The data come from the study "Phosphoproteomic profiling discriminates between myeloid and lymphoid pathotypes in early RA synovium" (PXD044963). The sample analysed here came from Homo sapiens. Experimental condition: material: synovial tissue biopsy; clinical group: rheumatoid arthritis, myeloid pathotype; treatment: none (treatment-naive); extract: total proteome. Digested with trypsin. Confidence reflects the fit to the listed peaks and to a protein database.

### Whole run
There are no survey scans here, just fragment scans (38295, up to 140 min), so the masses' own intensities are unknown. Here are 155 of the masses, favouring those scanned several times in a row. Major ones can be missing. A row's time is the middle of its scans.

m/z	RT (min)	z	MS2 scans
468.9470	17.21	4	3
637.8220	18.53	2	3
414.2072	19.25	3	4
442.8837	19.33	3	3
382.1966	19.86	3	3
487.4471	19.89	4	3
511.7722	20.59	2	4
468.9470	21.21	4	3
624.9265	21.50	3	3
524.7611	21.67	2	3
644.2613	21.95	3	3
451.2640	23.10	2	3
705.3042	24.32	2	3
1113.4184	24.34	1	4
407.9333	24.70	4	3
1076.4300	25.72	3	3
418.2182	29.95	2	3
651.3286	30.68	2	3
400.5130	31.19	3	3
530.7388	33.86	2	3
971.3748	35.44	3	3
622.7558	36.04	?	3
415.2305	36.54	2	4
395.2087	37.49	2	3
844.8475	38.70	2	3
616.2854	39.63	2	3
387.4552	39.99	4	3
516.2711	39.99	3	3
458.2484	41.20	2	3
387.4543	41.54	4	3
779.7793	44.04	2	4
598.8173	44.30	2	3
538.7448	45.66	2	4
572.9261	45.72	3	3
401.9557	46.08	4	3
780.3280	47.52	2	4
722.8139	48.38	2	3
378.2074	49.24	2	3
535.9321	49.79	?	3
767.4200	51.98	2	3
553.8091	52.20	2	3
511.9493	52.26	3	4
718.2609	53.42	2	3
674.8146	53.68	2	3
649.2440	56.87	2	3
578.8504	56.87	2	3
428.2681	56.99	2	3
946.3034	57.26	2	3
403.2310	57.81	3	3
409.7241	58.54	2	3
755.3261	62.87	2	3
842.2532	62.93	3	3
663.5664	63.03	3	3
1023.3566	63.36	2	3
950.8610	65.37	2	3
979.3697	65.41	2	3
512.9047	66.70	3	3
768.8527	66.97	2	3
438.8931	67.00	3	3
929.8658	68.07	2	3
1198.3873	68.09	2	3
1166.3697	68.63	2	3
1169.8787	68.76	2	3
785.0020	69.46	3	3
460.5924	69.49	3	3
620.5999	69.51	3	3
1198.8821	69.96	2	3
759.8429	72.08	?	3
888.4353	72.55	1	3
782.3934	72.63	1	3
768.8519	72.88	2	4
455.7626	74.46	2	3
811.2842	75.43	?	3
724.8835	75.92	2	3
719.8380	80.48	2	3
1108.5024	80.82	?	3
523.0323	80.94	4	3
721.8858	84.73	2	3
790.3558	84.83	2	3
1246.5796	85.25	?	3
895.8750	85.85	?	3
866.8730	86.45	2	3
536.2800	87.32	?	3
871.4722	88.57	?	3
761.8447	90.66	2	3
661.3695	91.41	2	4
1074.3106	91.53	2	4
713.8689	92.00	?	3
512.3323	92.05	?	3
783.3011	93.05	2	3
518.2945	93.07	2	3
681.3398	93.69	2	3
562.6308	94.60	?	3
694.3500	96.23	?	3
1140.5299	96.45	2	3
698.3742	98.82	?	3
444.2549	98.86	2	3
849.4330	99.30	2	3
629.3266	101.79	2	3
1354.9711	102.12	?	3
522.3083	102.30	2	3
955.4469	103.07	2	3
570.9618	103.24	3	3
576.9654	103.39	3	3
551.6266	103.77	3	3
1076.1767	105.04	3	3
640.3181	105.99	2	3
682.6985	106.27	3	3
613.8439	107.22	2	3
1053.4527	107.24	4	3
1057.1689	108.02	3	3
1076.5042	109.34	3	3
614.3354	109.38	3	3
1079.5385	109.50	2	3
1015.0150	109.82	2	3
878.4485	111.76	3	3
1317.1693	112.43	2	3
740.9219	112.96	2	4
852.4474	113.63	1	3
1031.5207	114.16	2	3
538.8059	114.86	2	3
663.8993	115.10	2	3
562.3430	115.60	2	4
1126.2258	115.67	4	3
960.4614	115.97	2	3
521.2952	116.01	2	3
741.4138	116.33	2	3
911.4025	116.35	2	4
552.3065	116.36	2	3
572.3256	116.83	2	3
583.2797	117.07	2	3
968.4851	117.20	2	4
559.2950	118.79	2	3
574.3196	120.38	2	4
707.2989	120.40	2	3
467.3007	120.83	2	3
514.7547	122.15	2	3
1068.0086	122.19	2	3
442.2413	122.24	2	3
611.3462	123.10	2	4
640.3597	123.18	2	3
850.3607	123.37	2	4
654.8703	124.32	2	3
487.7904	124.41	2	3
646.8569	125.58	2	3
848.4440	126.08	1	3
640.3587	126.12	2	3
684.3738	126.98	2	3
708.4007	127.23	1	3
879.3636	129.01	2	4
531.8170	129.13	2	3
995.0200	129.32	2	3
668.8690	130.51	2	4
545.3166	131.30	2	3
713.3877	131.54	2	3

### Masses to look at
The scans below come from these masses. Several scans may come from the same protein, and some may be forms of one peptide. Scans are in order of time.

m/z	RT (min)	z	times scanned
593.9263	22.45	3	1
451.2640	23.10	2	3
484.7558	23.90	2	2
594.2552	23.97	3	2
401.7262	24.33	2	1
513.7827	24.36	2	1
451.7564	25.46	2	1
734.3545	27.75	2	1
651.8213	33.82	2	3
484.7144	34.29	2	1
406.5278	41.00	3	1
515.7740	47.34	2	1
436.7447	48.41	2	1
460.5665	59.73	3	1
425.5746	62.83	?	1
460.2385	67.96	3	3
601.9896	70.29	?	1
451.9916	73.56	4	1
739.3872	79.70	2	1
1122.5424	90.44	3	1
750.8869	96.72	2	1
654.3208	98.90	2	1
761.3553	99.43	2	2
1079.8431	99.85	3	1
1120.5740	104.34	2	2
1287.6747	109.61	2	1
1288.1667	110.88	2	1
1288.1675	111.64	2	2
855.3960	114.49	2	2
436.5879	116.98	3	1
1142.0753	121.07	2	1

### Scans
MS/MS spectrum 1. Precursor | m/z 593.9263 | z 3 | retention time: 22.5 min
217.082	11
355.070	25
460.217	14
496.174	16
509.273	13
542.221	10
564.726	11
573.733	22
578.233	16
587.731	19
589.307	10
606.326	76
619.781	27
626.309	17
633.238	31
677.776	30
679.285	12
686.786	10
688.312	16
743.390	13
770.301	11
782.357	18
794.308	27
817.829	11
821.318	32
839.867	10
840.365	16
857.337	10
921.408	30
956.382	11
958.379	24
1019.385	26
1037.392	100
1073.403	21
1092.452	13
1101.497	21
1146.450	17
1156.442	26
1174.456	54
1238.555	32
Peak labels: y4 509.27; y5 +P 606.33; y6 +H 743.39; y9 +DQD 1101.50; y10 +H 1238.56; y10++ 619.78; y11++ +H 688.31; y13++ +TS 782.36; y14++ +D 839.87; b2 +TD 217.08; b5 +TSH 542.22; b6 +H 679.29; b7 +D 794.31; b9 +QD 1037.39; b10 +H 1174.46; b10++ 587.73; b12++ +PT 686.79; y5-NH3 589.31; b9-H2O 1019.39; b10-H2O 1156.44; b12-H2O++ 677.78; int PTFN 460.22; y14++ isotope 840.37
Top candidate: TDTSHHDQDHPTFNK
Estimated confidence: 0.99

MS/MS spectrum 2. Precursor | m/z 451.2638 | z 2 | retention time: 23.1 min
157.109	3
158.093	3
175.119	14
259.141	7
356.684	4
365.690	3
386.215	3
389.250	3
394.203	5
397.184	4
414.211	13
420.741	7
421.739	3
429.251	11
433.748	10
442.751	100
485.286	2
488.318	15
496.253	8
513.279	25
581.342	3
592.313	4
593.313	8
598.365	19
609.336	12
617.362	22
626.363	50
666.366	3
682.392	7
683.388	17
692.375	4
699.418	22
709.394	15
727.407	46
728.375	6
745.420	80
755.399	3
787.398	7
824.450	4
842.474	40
Peak labels: y1 +R 175.12; y3 +LT 389.25; y4 +V 488.32; y5 +E 617.36; y6 +Q 745.42; b3 +RQE 414.21; b4 +V 513.28; b5 +L 626.36; b6 +T 727.41; y1-H2O 157.11; y1-NH3 158.09; y2-NH3 259.14; b3-NH3 397.18; b4-NH3 496.25; b5-NH3 609.34; b6-H2O 709.39; a3 386.22; a4 485.29; a5 598.37; a6 699.42; parent-NH3++ 442.75
Top candidate: RQEVLTR
Estimated confidence: 0.99

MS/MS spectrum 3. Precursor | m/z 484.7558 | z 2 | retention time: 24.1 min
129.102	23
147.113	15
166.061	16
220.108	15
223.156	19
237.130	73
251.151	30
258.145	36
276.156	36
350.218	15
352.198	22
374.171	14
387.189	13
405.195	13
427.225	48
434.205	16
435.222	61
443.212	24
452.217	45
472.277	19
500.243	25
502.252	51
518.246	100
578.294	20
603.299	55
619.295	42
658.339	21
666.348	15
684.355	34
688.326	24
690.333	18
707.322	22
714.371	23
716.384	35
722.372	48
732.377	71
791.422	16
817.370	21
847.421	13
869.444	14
Peak labels: y1 +K 147.11; y2 +E 276.16; y3 +E 405.20; y4 +P[Oxidation] 518.25; y5 +T 619.30; y6 +L 732.38; y7 +H 869.44; y7++ 435.22; b3 +VHL 350.22; y1-H2O 129.10; y2-H2O 258.15; y3-H2O 387.19; y6-H2O 714.37; int HL-CO 223.16; int HL 251.15; int HLT 352.20
Top candidate: VHLTP[Oxidation]EEK
Estimated confidence: 0.75

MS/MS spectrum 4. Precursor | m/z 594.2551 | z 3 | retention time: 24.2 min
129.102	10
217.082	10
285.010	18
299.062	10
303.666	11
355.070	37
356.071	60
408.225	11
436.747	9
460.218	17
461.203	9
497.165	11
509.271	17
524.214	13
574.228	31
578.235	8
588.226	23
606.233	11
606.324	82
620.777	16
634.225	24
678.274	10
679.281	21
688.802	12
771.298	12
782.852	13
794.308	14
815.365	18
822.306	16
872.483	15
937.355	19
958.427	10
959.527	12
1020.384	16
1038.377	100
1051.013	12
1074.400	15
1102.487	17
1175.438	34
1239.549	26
Compared with scan 1, the neutral mass is about 0.99 Da heavier. Recurring here: scan 1's b2, b6, b7, y4 and y5. Shifted by that mass, divided by the ion's charge: that scan's b9 to 1038.38, b10 to 1175.44, b10++ to 588.23, y9 to 1102.49, y10 to 1239.55.
Peak labels: y3 +FNK 408.23; y4 +T 509.27; y5 +P 606.32; y5++ 303.67; y9 1102.49; y10 +H 1239.55; y11++ +H 688.80; y13++ +TS 782.85; b2 +TD 217.08; b6 679.28; b7 +D 794.31; b9 +Q[Deamidated]D 1038.38; b10 +H 1175.44; b10++ 588.23; y1-H2O 129.10; b5-H2O 524.21; b9-H2O 1020.38; b12-H2O++ 678.27; int PTFN 460.22; int HDQ[Deamidated]D 497.17
Top candidate: TDTSHHDQ[Deamidated]DHPTFNK
Estimated confidence: 0.95

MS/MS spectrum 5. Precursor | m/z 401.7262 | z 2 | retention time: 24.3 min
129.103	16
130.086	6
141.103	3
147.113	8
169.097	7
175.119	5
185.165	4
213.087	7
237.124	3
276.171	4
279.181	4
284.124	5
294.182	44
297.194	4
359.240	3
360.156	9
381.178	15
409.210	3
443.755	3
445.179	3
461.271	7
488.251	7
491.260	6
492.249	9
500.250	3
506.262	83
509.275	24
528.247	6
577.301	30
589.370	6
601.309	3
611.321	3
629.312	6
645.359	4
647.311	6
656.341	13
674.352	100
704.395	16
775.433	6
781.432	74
Peak labels: y1 +K 147.11; y2 +F 294.18; y3 +D 409.21; y4 +P 506.26; y5 +A 577.30; y6 +P 674.35; b3 +KPA 297.19; b5 +PD 509.28; b6 +F 656.34; y1-H2O 129.10; y1-NH3 130.09; y2-H2O 276.17; y4-H2O 488.25; b3-H2O 279.18; b5-H2O 491.26; b5-NH3 492.25; int PA-CO 141.10; int PA 169.10; int PD 213.09; int APD 284.12; int PDF 360.16; int PAPD 381.18; int PAPDF 528.25
Top candidate: KPAPDFK
Estimated confidence: 0.99

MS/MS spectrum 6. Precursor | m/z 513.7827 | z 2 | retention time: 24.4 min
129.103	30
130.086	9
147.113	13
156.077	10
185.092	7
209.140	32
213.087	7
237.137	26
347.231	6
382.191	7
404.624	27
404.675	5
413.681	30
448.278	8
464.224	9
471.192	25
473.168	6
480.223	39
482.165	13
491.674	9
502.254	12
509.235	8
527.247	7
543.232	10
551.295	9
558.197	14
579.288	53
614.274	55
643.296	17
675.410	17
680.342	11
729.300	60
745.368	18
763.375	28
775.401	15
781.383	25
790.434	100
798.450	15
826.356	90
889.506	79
Peak labels: y1 +K 147.11; y3 +TV 347.23; y4 +T 448.28; y6 +QV 675.41; y7 +D 790.43; y8 +V 889.51; b2 +HV 237.14; b4 +DQ 480.22; b5 +V 579.29; b6 +T 680.34; b7 +T 781.38; y1-H2O 129.10; y1-NH3 130.09; b7-H2O 763.38; b7-H2O++ 382.19; a2 209.14; a5 551.30
Top candidate: HVDQVTTVK
Estimated confidence: 0.99

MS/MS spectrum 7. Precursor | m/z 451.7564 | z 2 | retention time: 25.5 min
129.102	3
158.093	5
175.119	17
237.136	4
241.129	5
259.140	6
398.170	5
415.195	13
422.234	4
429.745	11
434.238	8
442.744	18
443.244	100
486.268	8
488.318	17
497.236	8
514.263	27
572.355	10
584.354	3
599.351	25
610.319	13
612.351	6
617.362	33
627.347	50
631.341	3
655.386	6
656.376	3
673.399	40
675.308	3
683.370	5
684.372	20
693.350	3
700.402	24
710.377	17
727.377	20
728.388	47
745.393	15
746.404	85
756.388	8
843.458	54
Compared with scan 2, the neutral mass is about 0.99 Da heavier. The peaks in common include that scan's y1, y4 and y5. Shifted by that mass: scan 2's b3 to 415.20, b4 to 514.26, b5 to 627.35, b6 to 728.39, y6 to 746.40.
Peak labels: y1 +R 175.12; y4 +VLT 488.32; y5 +E 617.36; y6 +Q[Deamidated] 746.40; b3 +RQ[Deamidated]E 415.20; b4 +V 514.26; b5 +L 627.35; b6 +T 728.39; y1-NH3 158.09; y2-NH3 259.14; y5-H2O 599.35; b3-NH3 398.17; b4-NH3 497.24; b5-NH3 610.32; b6-H2O 710.38; a4 486.27; a6 700.40; parent-NH3++ 443.24
Top candidate: RQ[Deamidated]EVLTR
Estimated confidence: 0.99

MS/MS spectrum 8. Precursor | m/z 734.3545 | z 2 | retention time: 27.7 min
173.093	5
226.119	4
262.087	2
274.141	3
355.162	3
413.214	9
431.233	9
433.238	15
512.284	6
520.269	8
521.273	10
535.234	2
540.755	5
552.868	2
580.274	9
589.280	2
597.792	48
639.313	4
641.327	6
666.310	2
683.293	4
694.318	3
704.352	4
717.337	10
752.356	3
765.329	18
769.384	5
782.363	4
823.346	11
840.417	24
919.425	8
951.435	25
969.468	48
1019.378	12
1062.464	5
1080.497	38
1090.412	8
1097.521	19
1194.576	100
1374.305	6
Peak labels: y3 +HEK 413.21; y4 +V 512.28; y5 +E 641.33; y6 +Q 769.38; y7 +A 840.42; y8 +Q[Deamidated] 969.47; y9 +Q 1097.52; y10 +P 1194.58; y10++ 597.79; b2 +TA 173.09; b3 +T 274.14; y6-NH3 752.36; y9-NH3 1080.50; y9-NH3++ 540.76; y10-NH3++ 589.28; y11-H2O++ 639.31; int PQ 226.12; int PQQ[Deamidated] 355.16
Top candidate: TATPQQ[Deamidated]AQEVHEK
Estimated confidence: 0.98

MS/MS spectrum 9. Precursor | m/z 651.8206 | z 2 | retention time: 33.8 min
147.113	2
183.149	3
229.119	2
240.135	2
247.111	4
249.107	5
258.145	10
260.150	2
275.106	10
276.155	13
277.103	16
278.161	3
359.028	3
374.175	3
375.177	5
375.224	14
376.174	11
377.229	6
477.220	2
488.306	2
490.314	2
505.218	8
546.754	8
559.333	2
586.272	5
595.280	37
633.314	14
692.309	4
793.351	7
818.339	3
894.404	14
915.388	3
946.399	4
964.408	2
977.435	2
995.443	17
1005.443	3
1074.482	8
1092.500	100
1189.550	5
Peak labels: y1 +K 147.11; y2 +Q[Deamidated] 276.16; y5 +C[Carbamidomethyl]QQ 692.31; y6 +T 793.35; y7 +T 894.40; y8 +T 995.44; y9 +P 1092.50; y9++ 546.75; y10 +P 1189.55; y10++ 595.28; y2-H2O 258.15; y8-H2O 977.44; y9-H2O 1074.48; y10-H2O++ 586.27; a2 183.15
Top candidate: LPPTTTC[Carbamidomethyl]QQQ[Deamidated]K
Estimated confidence: 0.90
Close rivals: LPPTTTC[Carbamidomethyl]Q[Deamidated]QQK - 0.05
The peaks do not settle the modification site.

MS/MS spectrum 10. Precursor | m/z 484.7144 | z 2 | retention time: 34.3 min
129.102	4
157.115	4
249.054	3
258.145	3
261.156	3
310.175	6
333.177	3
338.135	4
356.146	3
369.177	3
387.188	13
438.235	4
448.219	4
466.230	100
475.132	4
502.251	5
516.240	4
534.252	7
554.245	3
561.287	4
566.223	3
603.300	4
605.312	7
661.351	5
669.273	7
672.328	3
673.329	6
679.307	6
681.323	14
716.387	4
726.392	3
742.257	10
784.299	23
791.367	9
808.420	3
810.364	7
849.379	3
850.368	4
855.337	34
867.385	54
Peak labels: y2 +YK 310.18; y4 +ED 554.25; y5 +D 669.27; y6 +D 784.30; y7 +A 855.34; y1-H2O 129.10
Top candidate: LADDEDYK
Estimated confidence: 0.99

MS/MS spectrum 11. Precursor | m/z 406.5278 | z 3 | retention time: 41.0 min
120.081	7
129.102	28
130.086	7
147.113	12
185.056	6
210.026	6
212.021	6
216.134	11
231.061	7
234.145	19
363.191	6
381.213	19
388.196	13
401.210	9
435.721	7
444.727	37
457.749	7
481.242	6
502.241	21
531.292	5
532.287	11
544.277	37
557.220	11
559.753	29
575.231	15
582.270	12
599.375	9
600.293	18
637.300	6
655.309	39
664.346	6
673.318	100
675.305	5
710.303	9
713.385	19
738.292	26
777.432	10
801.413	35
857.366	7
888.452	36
Peak labels: y1 +K 147.11; y2 +S 234.15; y3 +F 381.21; y4 +Y 544.28; y5 +E 673.32; y6 +K 801.41; y6++ 401.21; y7 +S 888.45; y7++ 444.73; y8++ +D 502.24; y9++ +D 559.75; y1-H2O 129.10; y1-NH3 130.09; y2-H2O 216.13; y5-H2O 655.31; y7-H2O++ 435.72; int DD 231.06; imm F 120.08
Top candidate: VDDSKEYFSK
Estimated confidence: 0.99

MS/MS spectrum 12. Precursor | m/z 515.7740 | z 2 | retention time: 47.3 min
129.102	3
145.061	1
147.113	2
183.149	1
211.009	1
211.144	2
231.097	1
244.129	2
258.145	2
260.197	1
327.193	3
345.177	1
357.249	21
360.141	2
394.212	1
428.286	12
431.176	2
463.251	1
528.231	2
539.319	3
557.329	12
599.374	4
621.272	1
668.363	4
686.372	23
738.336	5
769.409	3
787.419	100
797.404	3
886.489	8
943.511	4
Peak labels: y1 +K 147.11; y2 +L 260.20; y3 +P 357.25; y4 +A 428.29; y5 +E 557.33; y6 +E 686.37; y7 +T 787.42; y7++ 394.21; y8 +V 886.49; y9 +G 943.51; b2 +SG 145.06; b3 +V 244.13; b4 +T 345.18; y1-H2O 129.10; y5-H2O 539.32; y6-H2O 668.36; y7-H2O 769.41; y9-H2O++ 463.25; int PL-CO 183.15; int PL 211.14; int TE 231.10; int GVT 258.15; int TEE 360.14; int TEEA 431.18
Top candidate: SGVTEEAPLK
Estimated confidence: 0.99

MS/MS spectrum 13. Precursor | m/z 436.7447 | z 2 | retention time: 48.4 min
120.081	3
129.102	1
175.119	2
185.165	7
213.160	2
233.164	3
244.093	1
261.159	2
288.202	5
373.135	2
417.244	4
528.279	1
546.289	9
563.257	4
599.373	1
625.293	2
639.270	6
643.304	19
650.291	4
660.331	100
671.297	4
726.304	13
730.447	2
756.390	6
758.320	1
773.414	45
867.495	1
Peak labels: y1 +R 175.12; y2 +L 288.20; y3 +E 417.24; y4 +Q[Deamidated] 546.29; y5 +N 660.33; y6 +L 773.41; b2 +VL 213.16; y4-H2O 528.28; y5-NH3 643.30; y6-NH3 756.39; a2 185.17; int NQ[Deamidated] 244.09; int NQ[Deamidated]E 373.14
Top candidate: VLNQ[Deamidated]ELR
Estimated confidence: 0.99

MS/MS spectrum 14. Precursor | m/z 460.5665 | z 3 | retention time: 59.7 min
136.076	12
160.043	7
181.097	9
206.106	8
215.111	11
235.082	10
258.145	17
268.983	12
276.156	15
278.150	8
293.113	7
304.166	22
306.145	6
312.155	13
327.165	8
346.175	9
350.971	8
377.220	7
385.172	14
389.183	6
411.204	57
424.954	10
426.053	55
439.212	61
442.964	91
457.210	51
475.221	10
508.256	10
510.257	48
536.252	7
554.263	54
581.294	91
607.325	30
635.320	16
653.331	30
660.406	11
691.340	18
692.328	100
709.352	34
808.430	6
Peak labels: y2 +Q[Deamidated]K 276.16; y4 +AY 510.26; y5 +A 581.29; y6 +Q 709.35; y7 +V 808.43; b4 475.22; y2-H2O 258.15; y6-NH3 692.33; b4-H2O 457.21; b5-H2O 554.26; b6-H2O 653.33; int YQ[Deamidated] 293.11; int AAY 306.15; int FTP 346.18; imm Y 136.08
Top candidate: EFTPPVQAAYQ[Deamidated]K
Estimated confidence: 0.98

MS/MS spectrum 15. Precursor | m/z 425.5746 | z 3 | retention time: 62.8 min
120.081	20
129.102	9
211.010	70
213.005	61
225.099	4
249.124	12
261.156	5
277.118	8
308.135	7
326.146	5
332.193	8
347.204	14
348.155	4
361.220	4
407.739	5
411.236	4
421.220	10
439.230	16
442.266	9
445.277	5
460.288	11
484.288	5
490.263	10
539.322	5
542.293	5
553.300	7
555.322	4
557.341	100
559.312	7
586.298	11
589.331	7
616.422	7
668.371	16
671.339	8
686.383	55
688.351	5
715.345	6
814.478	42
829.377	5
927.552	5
Peak labels: y3 +ATR 347.20; y4 +L 460.29; y5 +P 557.34; y6 +E 686.38; y7 +K 814.48; y7++ 407.74; y8 +L 927.55; b2 +FE 277.12; b3 +A 348.16; b5 +LK 589.33; y6-H2O 668.37; y10-H2O++ 555.32; b10-NH3++ 542.29; a2 249.12; int EALK 442.27; imm F 120.08
Top candidate: FEALKEPLATR
Estimated confidence: 0.99

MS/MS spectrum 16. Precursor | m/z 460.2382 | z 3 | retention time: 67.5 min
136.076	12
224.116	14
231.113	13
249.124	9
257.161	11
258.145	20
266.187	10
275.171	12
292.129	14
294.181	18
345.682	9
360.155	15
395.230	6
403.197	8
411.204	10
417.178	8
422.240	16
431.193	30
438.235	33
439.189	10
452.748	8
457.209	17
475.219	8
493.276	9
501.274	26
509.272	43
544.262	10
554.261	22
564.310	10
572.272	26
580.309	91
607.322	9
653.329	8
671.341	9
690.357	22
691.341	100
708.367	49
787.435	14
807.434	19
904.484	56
Against scan 14, the neutral mass is about 0.98 Da lighter. The peaks in common include scan 14's b4. Moved by the same mass: that scan's y2 to 275.17, y4 to 509.27, y5 to 580.31, y6 to 708.37, y7 to 807.43.
Peak labels: y2 +QK 275.17; y3 +Y 438.24; y4 +A 509.27; y5 +A 580.31; y6 +Q 708.37; y7 +V 807.43; y8 +P 904.48; y8++ 452.75; y9++ +P 501.27; b4 475.22; b5 +P 572.27; b6 +V 671.34; y2-H2O 257.16; y2-NH3 258.15; y6-NH3 691.34; b3-H2O 360.16; b4-H2O 457.21; b5-H2O 554.26; b6-H2O 653.33; a2 249.12; int YQ 292.13; int PPV 294.18; int TPPV 395.23; int PPVQ 422.24; int PPVQA 493.28; imm Y 136.08
Top candidate: EFTPPVQAAYQK
Estimated confidence: 0.99

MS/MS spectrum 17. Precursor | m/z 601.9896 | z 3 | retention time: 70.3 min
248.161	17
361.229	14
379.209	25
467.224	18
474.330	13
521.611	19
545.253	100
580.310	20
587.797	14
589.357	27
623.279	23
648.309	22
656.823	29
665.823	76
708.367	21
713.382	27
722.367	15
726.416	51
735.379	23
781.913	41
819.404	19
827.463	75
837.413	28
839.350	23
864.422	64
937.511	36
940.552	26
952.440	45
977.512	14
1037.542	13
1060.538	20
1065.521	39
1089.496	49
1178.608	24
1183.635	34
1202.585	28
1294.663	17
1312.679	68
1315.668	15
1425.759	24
Peak labels: y2 +TK 248.16; y4 +II 474.33; y5 +D 589.36; y6 +H 726.42; y7 +T 827.46; y8 +L 940.55; y10 +NE 1183.64; y11 +E 1312.68; y12 +L 1425.76; y12++ 713.38; y13++ +H 781.91; y13+++ 521.61; b3 +LQH 379.21; b6 +LEN 735.38; b7 +E 864.42; b8 +L 977.51; b11++ +THD 665.82; b12++ +I 722.37; y11-H2O 1294.66; b9-H2O 1060.54; b11-H2O++ 656.82; int LTHD 467.22
Top candidate: LQHLENELTHDIITK
Estimated confidence: 0.99

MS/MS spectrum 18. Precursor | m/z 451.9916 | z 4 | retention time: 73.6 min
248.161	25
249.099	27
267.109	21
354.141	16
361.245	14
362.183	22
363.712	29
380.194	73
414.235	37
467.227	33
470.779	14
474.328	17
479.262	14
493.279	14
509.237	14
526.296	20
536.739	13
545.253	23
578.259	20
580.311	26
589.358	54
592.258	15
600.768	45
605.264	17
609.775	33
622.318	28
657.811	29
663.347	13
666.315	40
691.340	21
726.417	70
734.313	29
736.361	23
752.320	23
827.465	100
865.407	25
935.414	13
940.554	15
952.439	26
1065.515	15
Relative to scan 17, the neutral mass is about 0.99 Da heavier. The peaks in common include that scan's y2, y4, y5, y6, y7 and y8. Moved by the same mass, divided by the ion's charge: that scan's b3 to 380.19, b6 to 736.36, b7 to 865.41, b11++ to 666.32.
Peak labels: y2 +TK 248.16; y3 +I 361.25; y4 +I 474.33; y5 +D 589.36; y6 +H 726.42; y6++ 363.71; y7 +T 827.47; y7++ 414.24; y8 +L 940.55; y8++ 470.78; b3 +LQ[Deamidated]H 380.19; b4 +L 493.28; b5 +E 622.32; b6 +N 736.36; b7 +E 865.41; b11++ 666.32; y9-H2O++ 526.30; b3-H2O 362.18; int Q[Deamidated]H 267.11; int THD 354.14; int LTHD 467.23; int HDII 479.26; int Q[Deamidated]HLE 509.24
Top candidate: LQ[Deamidated]HLENELTHDIITK
Estimated confidence: 0.95

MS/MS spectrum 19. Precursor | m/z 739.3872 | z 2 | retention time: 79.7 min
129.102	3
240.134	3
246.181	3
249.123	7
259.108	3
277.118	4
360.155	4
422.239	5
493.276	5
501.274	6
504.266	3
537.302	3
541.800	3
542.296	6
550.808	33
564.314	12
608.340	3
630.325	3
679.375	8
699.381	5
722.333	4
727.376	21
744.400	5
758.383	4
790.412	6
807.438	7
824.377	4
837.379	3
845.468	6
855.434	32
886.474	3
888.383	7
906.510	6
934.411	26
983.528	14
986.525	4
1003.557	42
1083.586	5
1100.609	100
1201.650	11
Relative to scan 16, the neutral mass is about 99.07 Da heavier. Moved by the same mass: scan 16's y3 to 537.30 (y4 here), y4 to 608.34 (y5 here), y5 to 679.38 (y6 here), y6 to 807.44 (y7 here), y7 to 906.51 (y8 here).
Peak labels: y2 +KV 246.18; y4 +YQ 537.30; y5 +A 608.34; y6 +A 679.38; y7 +Q 807.44; y8 +V 906.51; y9 +P 1003.56; y10 +P 1100.61; y10++ 550.81; y11 +T 1201.65; b2 +EF 277.12; y7-NH3 790.41; y9-NH3 986.53; y10-NH3 1083.59; y10-NH3++ 542.30; b2-H2O 259.11; b3-H2O 360.16; a2 249.12; int PPVQ 422.24; int PPVQA 493.28; int PPVQAA 564.31; int PVQAAY 630.33
Top candidate: EFTPPVQAAYQKV
Estimated confidence: 0.99

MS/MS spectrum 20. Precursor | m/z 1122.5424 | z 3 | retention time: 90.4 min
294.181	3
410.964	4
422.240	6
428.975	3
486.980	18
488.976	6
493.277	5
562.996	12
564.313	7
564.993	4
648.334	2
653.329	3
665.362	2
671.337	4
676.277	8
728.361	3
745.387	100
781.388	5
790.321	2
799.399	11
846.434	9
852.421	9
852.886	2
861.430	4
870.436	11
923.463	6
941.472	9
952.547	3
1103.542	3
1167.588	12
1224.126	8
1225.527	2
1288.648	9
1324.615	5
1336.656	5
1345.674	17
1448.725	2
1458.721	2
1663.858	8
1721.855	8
Peak labels: -
Top candidate: unassigned

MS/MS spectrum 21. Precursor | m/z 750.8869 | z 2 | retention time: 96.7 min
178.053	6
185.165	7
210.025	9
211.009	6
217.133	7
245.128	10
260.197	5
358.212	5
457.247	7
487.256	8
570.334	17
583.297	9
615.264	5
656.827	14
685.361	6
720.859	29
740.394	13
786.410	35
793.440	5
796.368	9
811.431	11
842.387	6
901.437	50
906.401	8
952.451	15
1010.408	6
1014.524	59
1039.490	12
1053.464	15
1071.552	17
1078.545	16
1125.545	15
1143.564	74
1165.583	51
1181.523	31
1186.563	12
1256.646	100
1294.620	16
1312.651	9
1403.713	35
Peak labels: y4 457.25; y5 +L 570.33; y6 +N[Deamidated] 685.36; y7 +T 786.41; y8 +D 901.44; y9 +L 1014.52; y10 +E 1143.56; y11 +L 1256.65; y12 +F 1403.71; b2 +PF 245.13; b3 +L 358.21; b4 +E 487.26; y10-H2O 1125.55; a2 217.13
Top candidate: PFLELDTN[Deamidated]LPANR
Estimated confidence: 0.99

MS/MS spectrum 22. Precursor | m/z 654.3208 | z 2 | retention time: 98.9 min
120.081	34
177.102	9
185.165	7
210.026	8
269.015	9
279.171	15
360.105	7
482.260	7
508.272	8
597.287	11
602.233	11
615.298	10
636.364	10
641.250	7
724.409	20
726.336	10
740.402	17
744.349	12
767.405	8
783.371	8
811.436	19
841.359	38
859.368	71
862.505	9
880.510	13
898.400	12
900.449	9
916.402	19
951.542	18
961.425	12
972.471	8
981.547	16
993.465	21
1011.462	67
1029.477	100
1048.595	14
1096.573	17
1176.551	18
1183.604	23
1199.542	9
Peak labels: y2 +FL 279.17; b5 615.30; b6 +E 744.35; b7 +D 859.37; b8 +L 972.47; b9 +G 1029.48; b10 +F 1176.55; b4-H2O 482.26; b5-H2O 597.29; b6-H2O 726.34; b7-H2O 841.36; b9-H2O 1011.46; int DED 360.11; imm F 120.08
Top candidate: EKLQ[Deamidated]DEDLGFL
Estimated confidence: 0.95

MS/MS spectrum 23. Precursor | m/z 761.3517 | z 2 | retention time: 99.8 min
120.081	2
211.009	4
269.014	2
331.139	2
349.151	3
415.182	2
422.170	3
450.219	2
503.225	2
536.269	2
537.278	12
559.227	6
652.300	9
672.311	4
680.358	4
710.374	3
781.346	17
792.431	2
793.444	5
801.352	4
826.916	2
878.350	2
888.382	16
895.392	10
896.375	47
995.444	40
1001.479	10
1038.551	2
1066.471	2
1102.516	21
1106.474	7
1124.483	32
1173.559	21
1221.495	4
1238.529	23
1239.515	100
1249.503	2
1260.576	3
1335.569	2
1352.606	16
Peak labels: y3 +C[Carbamidomethyl]DK 422.17; y4 +H 559.23; y5 +L 672.31; y6 +E 801.35; y7 +S 888.38; y8 +L 1001.48; y9 +T 1102.52; y10 +A 1173.56; b3 +[Carbamyl]-GTF 349.15; b11 1260.58; y11-NH3++ 652.30; b3-H2O 331.14; b5-H2O 503.23; imm F 120.08
Top candidate: [Carbamyl]-GTFATLSELHC[Carbamidomethyl]DK
Estimated confidence: 0.80

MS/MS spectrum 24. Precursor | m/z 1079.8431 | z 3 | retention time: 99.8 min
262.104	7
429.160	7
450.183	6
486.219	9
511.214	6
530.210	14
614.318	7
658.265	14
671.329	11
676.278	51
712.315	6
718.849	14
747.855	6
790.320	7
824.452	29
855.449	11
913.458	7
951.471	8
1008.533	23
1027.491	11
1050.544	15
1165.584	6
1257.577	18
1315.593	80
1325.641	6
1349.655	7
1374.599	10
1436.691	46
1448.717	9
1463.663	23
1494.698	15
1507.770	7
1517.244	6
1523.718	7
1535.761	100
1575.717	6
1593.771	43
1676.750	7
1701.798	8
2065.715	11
Peak labels: -
Top candidate: none found

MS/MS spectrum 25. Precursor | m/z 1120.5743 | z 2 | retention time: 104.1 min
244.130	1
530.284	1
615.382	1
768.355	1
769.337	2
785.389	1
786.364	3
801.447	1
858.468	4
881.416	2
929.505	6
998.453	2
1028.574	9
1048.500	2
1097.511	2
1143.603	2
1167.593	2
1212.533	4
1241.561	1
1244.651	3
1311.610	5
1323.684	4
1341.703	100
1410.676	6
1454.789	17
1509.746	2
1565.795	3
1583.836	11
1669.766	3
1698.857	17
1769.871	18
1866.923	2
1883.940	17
Peak labels: y5 615.38; y7 +GE 801.45; y8 +G 858.47; y9 +A 929.51; y10 +V 1028.57; y11 +D 1143.60; y12 +T 1244.65; y13 +P 1341.70; y14 +L 1454.79; y15 +E 1583.84; y16 +D 1698.86; y18 +NA 1883.94; b3 +TAA 244.13; b8 786.36; y13-H2O 1323.68; y18-NH3 1866.92; b8-H2O 768.36; b8-NH3 769.34
Top candidate: TAAINADELPTDVAGGEVLLDR
Estimated confidence: 0.99

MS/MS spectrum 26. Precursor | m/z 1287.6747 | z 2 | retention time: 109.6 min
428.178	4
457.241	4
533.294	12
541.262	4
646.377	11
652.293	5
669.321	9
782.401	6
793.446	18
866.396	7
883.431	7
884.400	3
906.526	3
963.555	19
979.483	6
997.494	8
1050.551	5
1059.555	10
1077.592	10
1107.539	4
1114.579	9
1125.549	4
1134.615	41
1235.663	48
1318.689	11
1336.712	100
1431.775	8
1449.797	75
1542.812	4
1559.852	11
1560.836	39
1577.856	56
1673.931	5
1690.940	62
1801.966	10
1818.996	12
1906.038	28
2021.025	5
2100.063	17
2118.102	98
Peak labels: y5 533.29; y6 +L 646.38; y7 +F 793.45; y8 +L 906.53; y9 +G 963.56; y10 +N 1077.59; y11 +G 1134.62; y12 +T 1235.66; y13 +T 1336.71; y14 +L 1449.80; y15 +Q 1577.86; y16 +L 1690.94; y17 +Q 1819.00; y18 +S 1906.04; y20 +PD 2118.10; y20++ 1059.56; b4 457.24; b6 +PD 669.32; b9 +SQL 997.49; b10 +Q 1125.55; y13-H2O 1318.69; y14-H2O 1431.78; y15-H2O 1559.85; y15-NH3 1560.84; y17-NH3 1801.97; y20-H2O++ 1050.55; y21-H2O++ 1114.58; b6-NH3 652.29; b8-H2O 866.40; b9-H2O 979.48; b10-H2O 1107.54; int QPDS 428.18; int PDSQL 541.26
Top candidate: TLNQPDSQLQLTTGNGLFLSEGLK
Estimated confidence: 0.99

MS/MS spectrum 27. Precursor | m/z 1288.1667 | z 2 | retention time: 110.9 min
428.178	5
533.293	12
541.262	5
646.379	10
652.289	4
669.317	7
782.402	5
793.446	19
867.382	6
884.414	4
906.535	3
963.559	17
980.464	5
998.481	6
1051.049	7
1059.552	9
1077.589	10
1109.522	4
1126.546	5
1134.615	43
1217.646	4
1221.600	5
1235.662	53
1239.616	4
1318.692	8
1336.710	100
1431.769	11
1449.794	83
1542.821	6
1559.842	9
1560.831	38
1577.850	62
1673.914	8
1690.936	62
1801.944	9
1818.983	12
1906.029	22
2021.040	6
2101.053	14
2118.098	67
Against scan 26, this peptide measures about 0.98 Da heavier. The peaks in common include that scan's y13, y14, y15, y16, y17, y18, y20 and y20++. Shifted by that mass: scan 26's b9 to 998.48, b10 to 1126.55.
Peak labels: y5 533.29; y6 +L 646.38; y7 +F 793.45; y8 +L 906.54; y9 +G 963.56; y10 +N 1077.59; y11 +G 1134.62; y12 +T 1235.66; y13 +T 1336.71; y14 +L 1449.79; y15 +Q 1577.85; y16 +L 1690.94; y17 +Q 1818.98; y18 +S 1906.03; y19 +D 2021.04; y20 +P 2118.10; y20++ 1059.55; b9 998.48; b10 +Q 1126.55; b11 +L 1239.62; y12-H2O 1217.65; y13-H2O 1318.69; y14-H2O 1431.77; y15-H2O 1559.84; y15-NH3 1560.83; y16-NH3 1673.91; y17-NH3 1801.94; y20-NH3 2101.05; y20-NH3++ 1051.05; b6-H2O 652.29; b8-H2O 867.38; b9-H2O 980.46; b10-NH3 1109.52; b11-H2O 1221.60; int PDSQ 428.18; int PDSQL 541.26; int PDSQLQ 669.32
Top candidate: TLNQ[Deamidated]PDSQLQLTTGNGLFLSEGLK
Estimated confidence: 0.60
Close rivals: TLN[Deamidated]QPDSQLQLTTGNGLFLSEGLK - 0.35
The peaks do not settle the modification site.

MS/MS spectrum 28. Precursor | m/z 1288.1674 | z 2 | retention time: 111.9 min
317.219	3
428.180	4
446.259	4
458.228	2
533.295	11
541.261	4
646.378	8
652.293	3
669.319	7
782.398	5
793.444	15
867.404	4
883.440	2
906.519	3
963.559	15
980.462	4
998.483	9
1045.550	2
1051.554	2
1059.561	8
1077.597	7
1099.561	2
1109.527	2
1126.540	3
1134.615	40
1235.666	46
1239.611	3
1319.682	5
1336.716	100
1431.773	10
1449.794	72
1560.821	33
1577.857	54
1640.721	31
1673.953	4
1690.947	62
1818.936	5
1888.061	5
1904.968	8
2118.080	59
Compared with scan 26, this peptide measures about 0.99 Da heavier. Recurring here: scan 26's y10, y11, y12, y13, y14, y15, y16 and y20++. Moved by the same mass: scan 26's b4 to 458.23, b9 to 998.48, b10 to 1126.54.
Peak labels: y3 +GLK 317.22; y4 +E 446.26; y5 +S 533.30; y6 +L 646.38; y7 +F 793.44; y8 +L 906.52; y9 +G 963.56; y10 +N 1077.60; y11 +G 1134.62; y12 +T 1235.67; y13 +T 1336.72; y14 +L 1449.79; y15 +Q 1577.86; y16 +L 1690.95; y20++ 1059.56; b4 458.23; b9 998.48; b10 +Q 1126.54; b11 +L 1239.61; y13-NH3 1319.68; y14-H2O 1431.77; y15-NH3 1560.82; b6-H2O 652.29; b9-H2O 980.46; b10-NH3 1109.53; int PDSQ 428.18; int PDSQL 541.26; int PDSQLQ 669.32
Top candidate: TLNQ[Deamidated]PDSQLQLTTGNGLFLSEGLK
Estimated confidence: 0.50
Close rivals: TLN[Deamidated]QPDSQLQLTTGNGLFLSEGLK - 0.45
The peaks do not settle the modification site.

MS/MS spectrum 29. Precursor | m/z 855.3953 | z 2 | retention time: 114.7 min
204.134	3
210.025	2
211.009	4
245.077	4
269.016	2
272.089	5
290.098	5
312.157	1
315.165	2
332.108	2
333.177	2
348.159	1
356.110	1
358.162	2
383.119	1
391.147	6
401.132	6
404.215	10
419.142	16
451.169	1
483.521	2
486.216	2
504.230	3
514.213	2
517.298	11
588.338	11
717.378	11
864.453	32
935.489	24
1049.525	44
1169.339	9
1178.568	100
Peak labels: y2 +GK 204.13; y3 +E 333.18; y4 +A 404.22; y5 +L 517.30; y6 +A 588.34; y7 +Q[Deamidated] 717.38; y8 +F 864.45; y9 +A 935.49; y10 +N 1049.53; y11 +E 1178.57; b3 +SSD 290.10; b4 +E 419.14; y3-H2O 315.17; b3-H2O 272.09; b4-H2O 401.13; b5-H2O 514.21; a4 391.15; int DE 245.08; int SDE 332.11; int DEI 358.16; int EIEN 486.22
Top candidate: SSDEIENAFQ[Deamidated]ALAEGK
Estimated confidence: 0.99

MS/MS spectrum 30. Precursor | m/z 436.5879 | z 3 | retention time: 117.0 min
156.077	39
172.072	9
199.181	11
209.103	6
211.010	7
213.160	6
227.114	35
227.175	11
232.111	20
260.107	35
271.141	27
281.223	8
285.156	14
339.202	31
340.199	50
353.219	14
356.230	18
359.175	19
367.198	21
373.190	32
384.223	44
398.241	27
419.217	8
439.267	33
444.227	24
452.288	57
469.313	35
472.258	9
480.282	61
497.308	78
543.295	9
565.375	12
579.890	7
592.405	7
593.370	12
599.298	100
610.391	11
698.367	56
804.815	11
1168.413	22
Peak labels: y1 +H 156.08; y2 +A 227.11; y3 +L 340.20; y4 +V 439.27; y5 +C[Carbamidomethyl] 599.30; y6 +V 698.37; b2 +LL 227.18; b4 +GN 398.24; b5 +V 497.31; b6 +L 610.39; y2-H2O 209.10; b5-NH3 480.28; b6-NH3 593.37; a2 199.18; a5 469.31; int GN 172.07; int VL 213.16; int VC[Carbamidomethyl]-CO 232.11; int VC[Carbamidomethyl] 260.11; int GNV 271.14; int LGN 285.16; int VC[Carbamidomethyl]V 359.18; int LVC[Carbamidomethyl] 373.19; int LGNV 384.22; int C[Carbamidomethyl]VLA 444.23; int VLVC[Carbamidomethyl] 472.26
Top candidate: LLGNVLVC[Carbamidomethyl]VLAH
Estimated confidence: 0.99

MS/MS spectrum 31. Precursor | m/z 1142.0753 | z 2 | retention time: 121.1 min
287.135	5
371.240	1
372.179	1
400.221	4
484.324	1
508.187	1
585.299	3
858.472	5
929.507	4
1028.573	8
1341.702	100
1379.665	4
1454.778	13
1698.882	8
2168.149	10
Peak labels: y8 858.47; y9 +A 929.51; y10 +V 1028.57; y13 +PTD 1341.70; y14 +L 1454.78; b3 +[Carbamyl]-TAA 287.14; b4 +I 400.22; b6 +NA 585.30
Top candidate: [Carbamyl]-TAAINADELPTDVAGGEVLLDR
Estimated confidence: 0.35

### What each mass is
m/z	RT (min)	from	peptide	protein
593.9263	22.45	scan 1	TDTSHHDQDHPTFNK	SERPINA1
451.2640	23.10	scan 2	RQEVLTR	SPTA1
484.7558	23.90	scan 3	VHLTP[Oxidation]EEK (uncertain)	HBB (or a close relative), if the peptide is right
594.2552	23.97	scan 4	TDTSHHDQ[Deamidated]DHPTFNK	SERPINA1
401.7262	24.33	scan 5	KPAPDFK	PRDX2
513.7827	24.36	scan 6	HVDQVTTVK	SERPINA1
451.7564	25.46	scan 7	RQ[Deamidated]EVLTR	SPTA1
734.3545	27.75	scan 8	TATPQQ[Deamidated]AQEVHEK	TPI1
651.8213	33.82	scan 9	LPPTTTC[Carbamidomethyl]QQQ[Deamidated]K (site uncertain)	CFB
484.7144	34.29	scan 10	LADDEDYK	SPTA1
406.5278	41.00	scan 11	VDDSKEYFSK	PRDX2
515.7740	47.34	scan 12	SGVTEEAPLK	SERPINA1
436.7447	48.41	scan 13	VLNQ[Deamidated]ELR	APOD
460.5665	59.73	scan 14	EFTPPVQAAYQ[Deamidated]K	HBB (or a close relative)
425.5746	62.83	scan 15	FEALKEPLATR	SPTA1
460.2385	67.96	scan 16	EFTPPVQAAYQK	HBB (or a close relative)
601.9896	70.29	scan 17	LQHLENELTHDIITK	SERPINA1
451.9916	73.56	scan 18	LQ[Deamidated]HLENELTHDIITK	SERPINA1
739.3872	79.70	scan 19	EFTPPVQAAYQKV	HBB (or a close relative)
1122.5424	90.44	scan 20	not assigned	-
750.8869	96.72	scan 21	PFLELDTN[Deamidated]LPANR	DDT (or a close relative)
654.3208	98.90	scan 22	EKLQ[Deamidated]DEDLGFL	CFB
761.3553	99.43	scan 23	[Carbamyl]-GTFATLSELHC[Carbamidomethyl]DK (uncertain)	HBB (or a close relative), if the peptide is right
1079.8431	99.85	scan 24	not assigned	-
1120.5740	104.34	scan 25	TAAINADELPTDVAGGEVLLDR	SPTA1
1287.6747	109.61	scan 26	TLNQPDSQLQLTTGNGLFLSEGLK	SERPINA1
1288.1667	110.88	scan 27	TLNQ[Deamidated]PDSQLQLTTGNGLFLSEGLK (site uncertain)	SERPINA1
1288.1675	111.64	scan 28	TLNQ[Deamidated]PDSQLQLTTGNGLFLSEGLK (site uncertain)	SERPINA1
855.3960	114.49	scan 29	SSDEIENAFQ[Deamidated]ALAEGK	SPTA1
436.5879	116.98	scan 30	LLGNVLVC[Carbamidomethyl]VLAH	HBB (or a close relative)
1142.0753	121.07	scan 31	[Carbamyl]-TAAINADELPTDVAGGEVLLDR (only a guess)	SPTA1, if the peptide is right

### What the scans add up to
- Scans 1, 4, 6, 12, 17, 18, 26, 27 and 28: 5 peptides of Alpha-1-antitrypsin (SERPINA1, P01009). These scans cover residues 35-49, 126-149, 233-241, 284-298 and 343-352 of its 418 residues.
- Scans 2, 7, 10, 15, 25 and 29: 5 peptides of Spectrin alpha chain, erythrocytic 1 (SPTA1, P02549). These scans cover residues 28-34, 390-411, 604-611, 775-785 and 2353-2368 of its 2419 residues. Scan 31 may belong here too.
- Scans 5 and 11: 2 peptides of Peroxiredoxin-2 (PRDX2, P32119). These scans cover residues 10-16 and 187-196 of its 198 residues.
- Scans 9 and 22: 2 peptides of Complement factor B (CFB, P00751). These scans cover residues 609-619 and 754-764 of its 764 residues.
- Scans 14, 16, 19 and 30: 3 peptides of Hemoglobin subunit beta (HBB, P68871). These scans cover residues 106-117 and 122-134 of its 147 residues. Scans 3 and 23 may belong here too.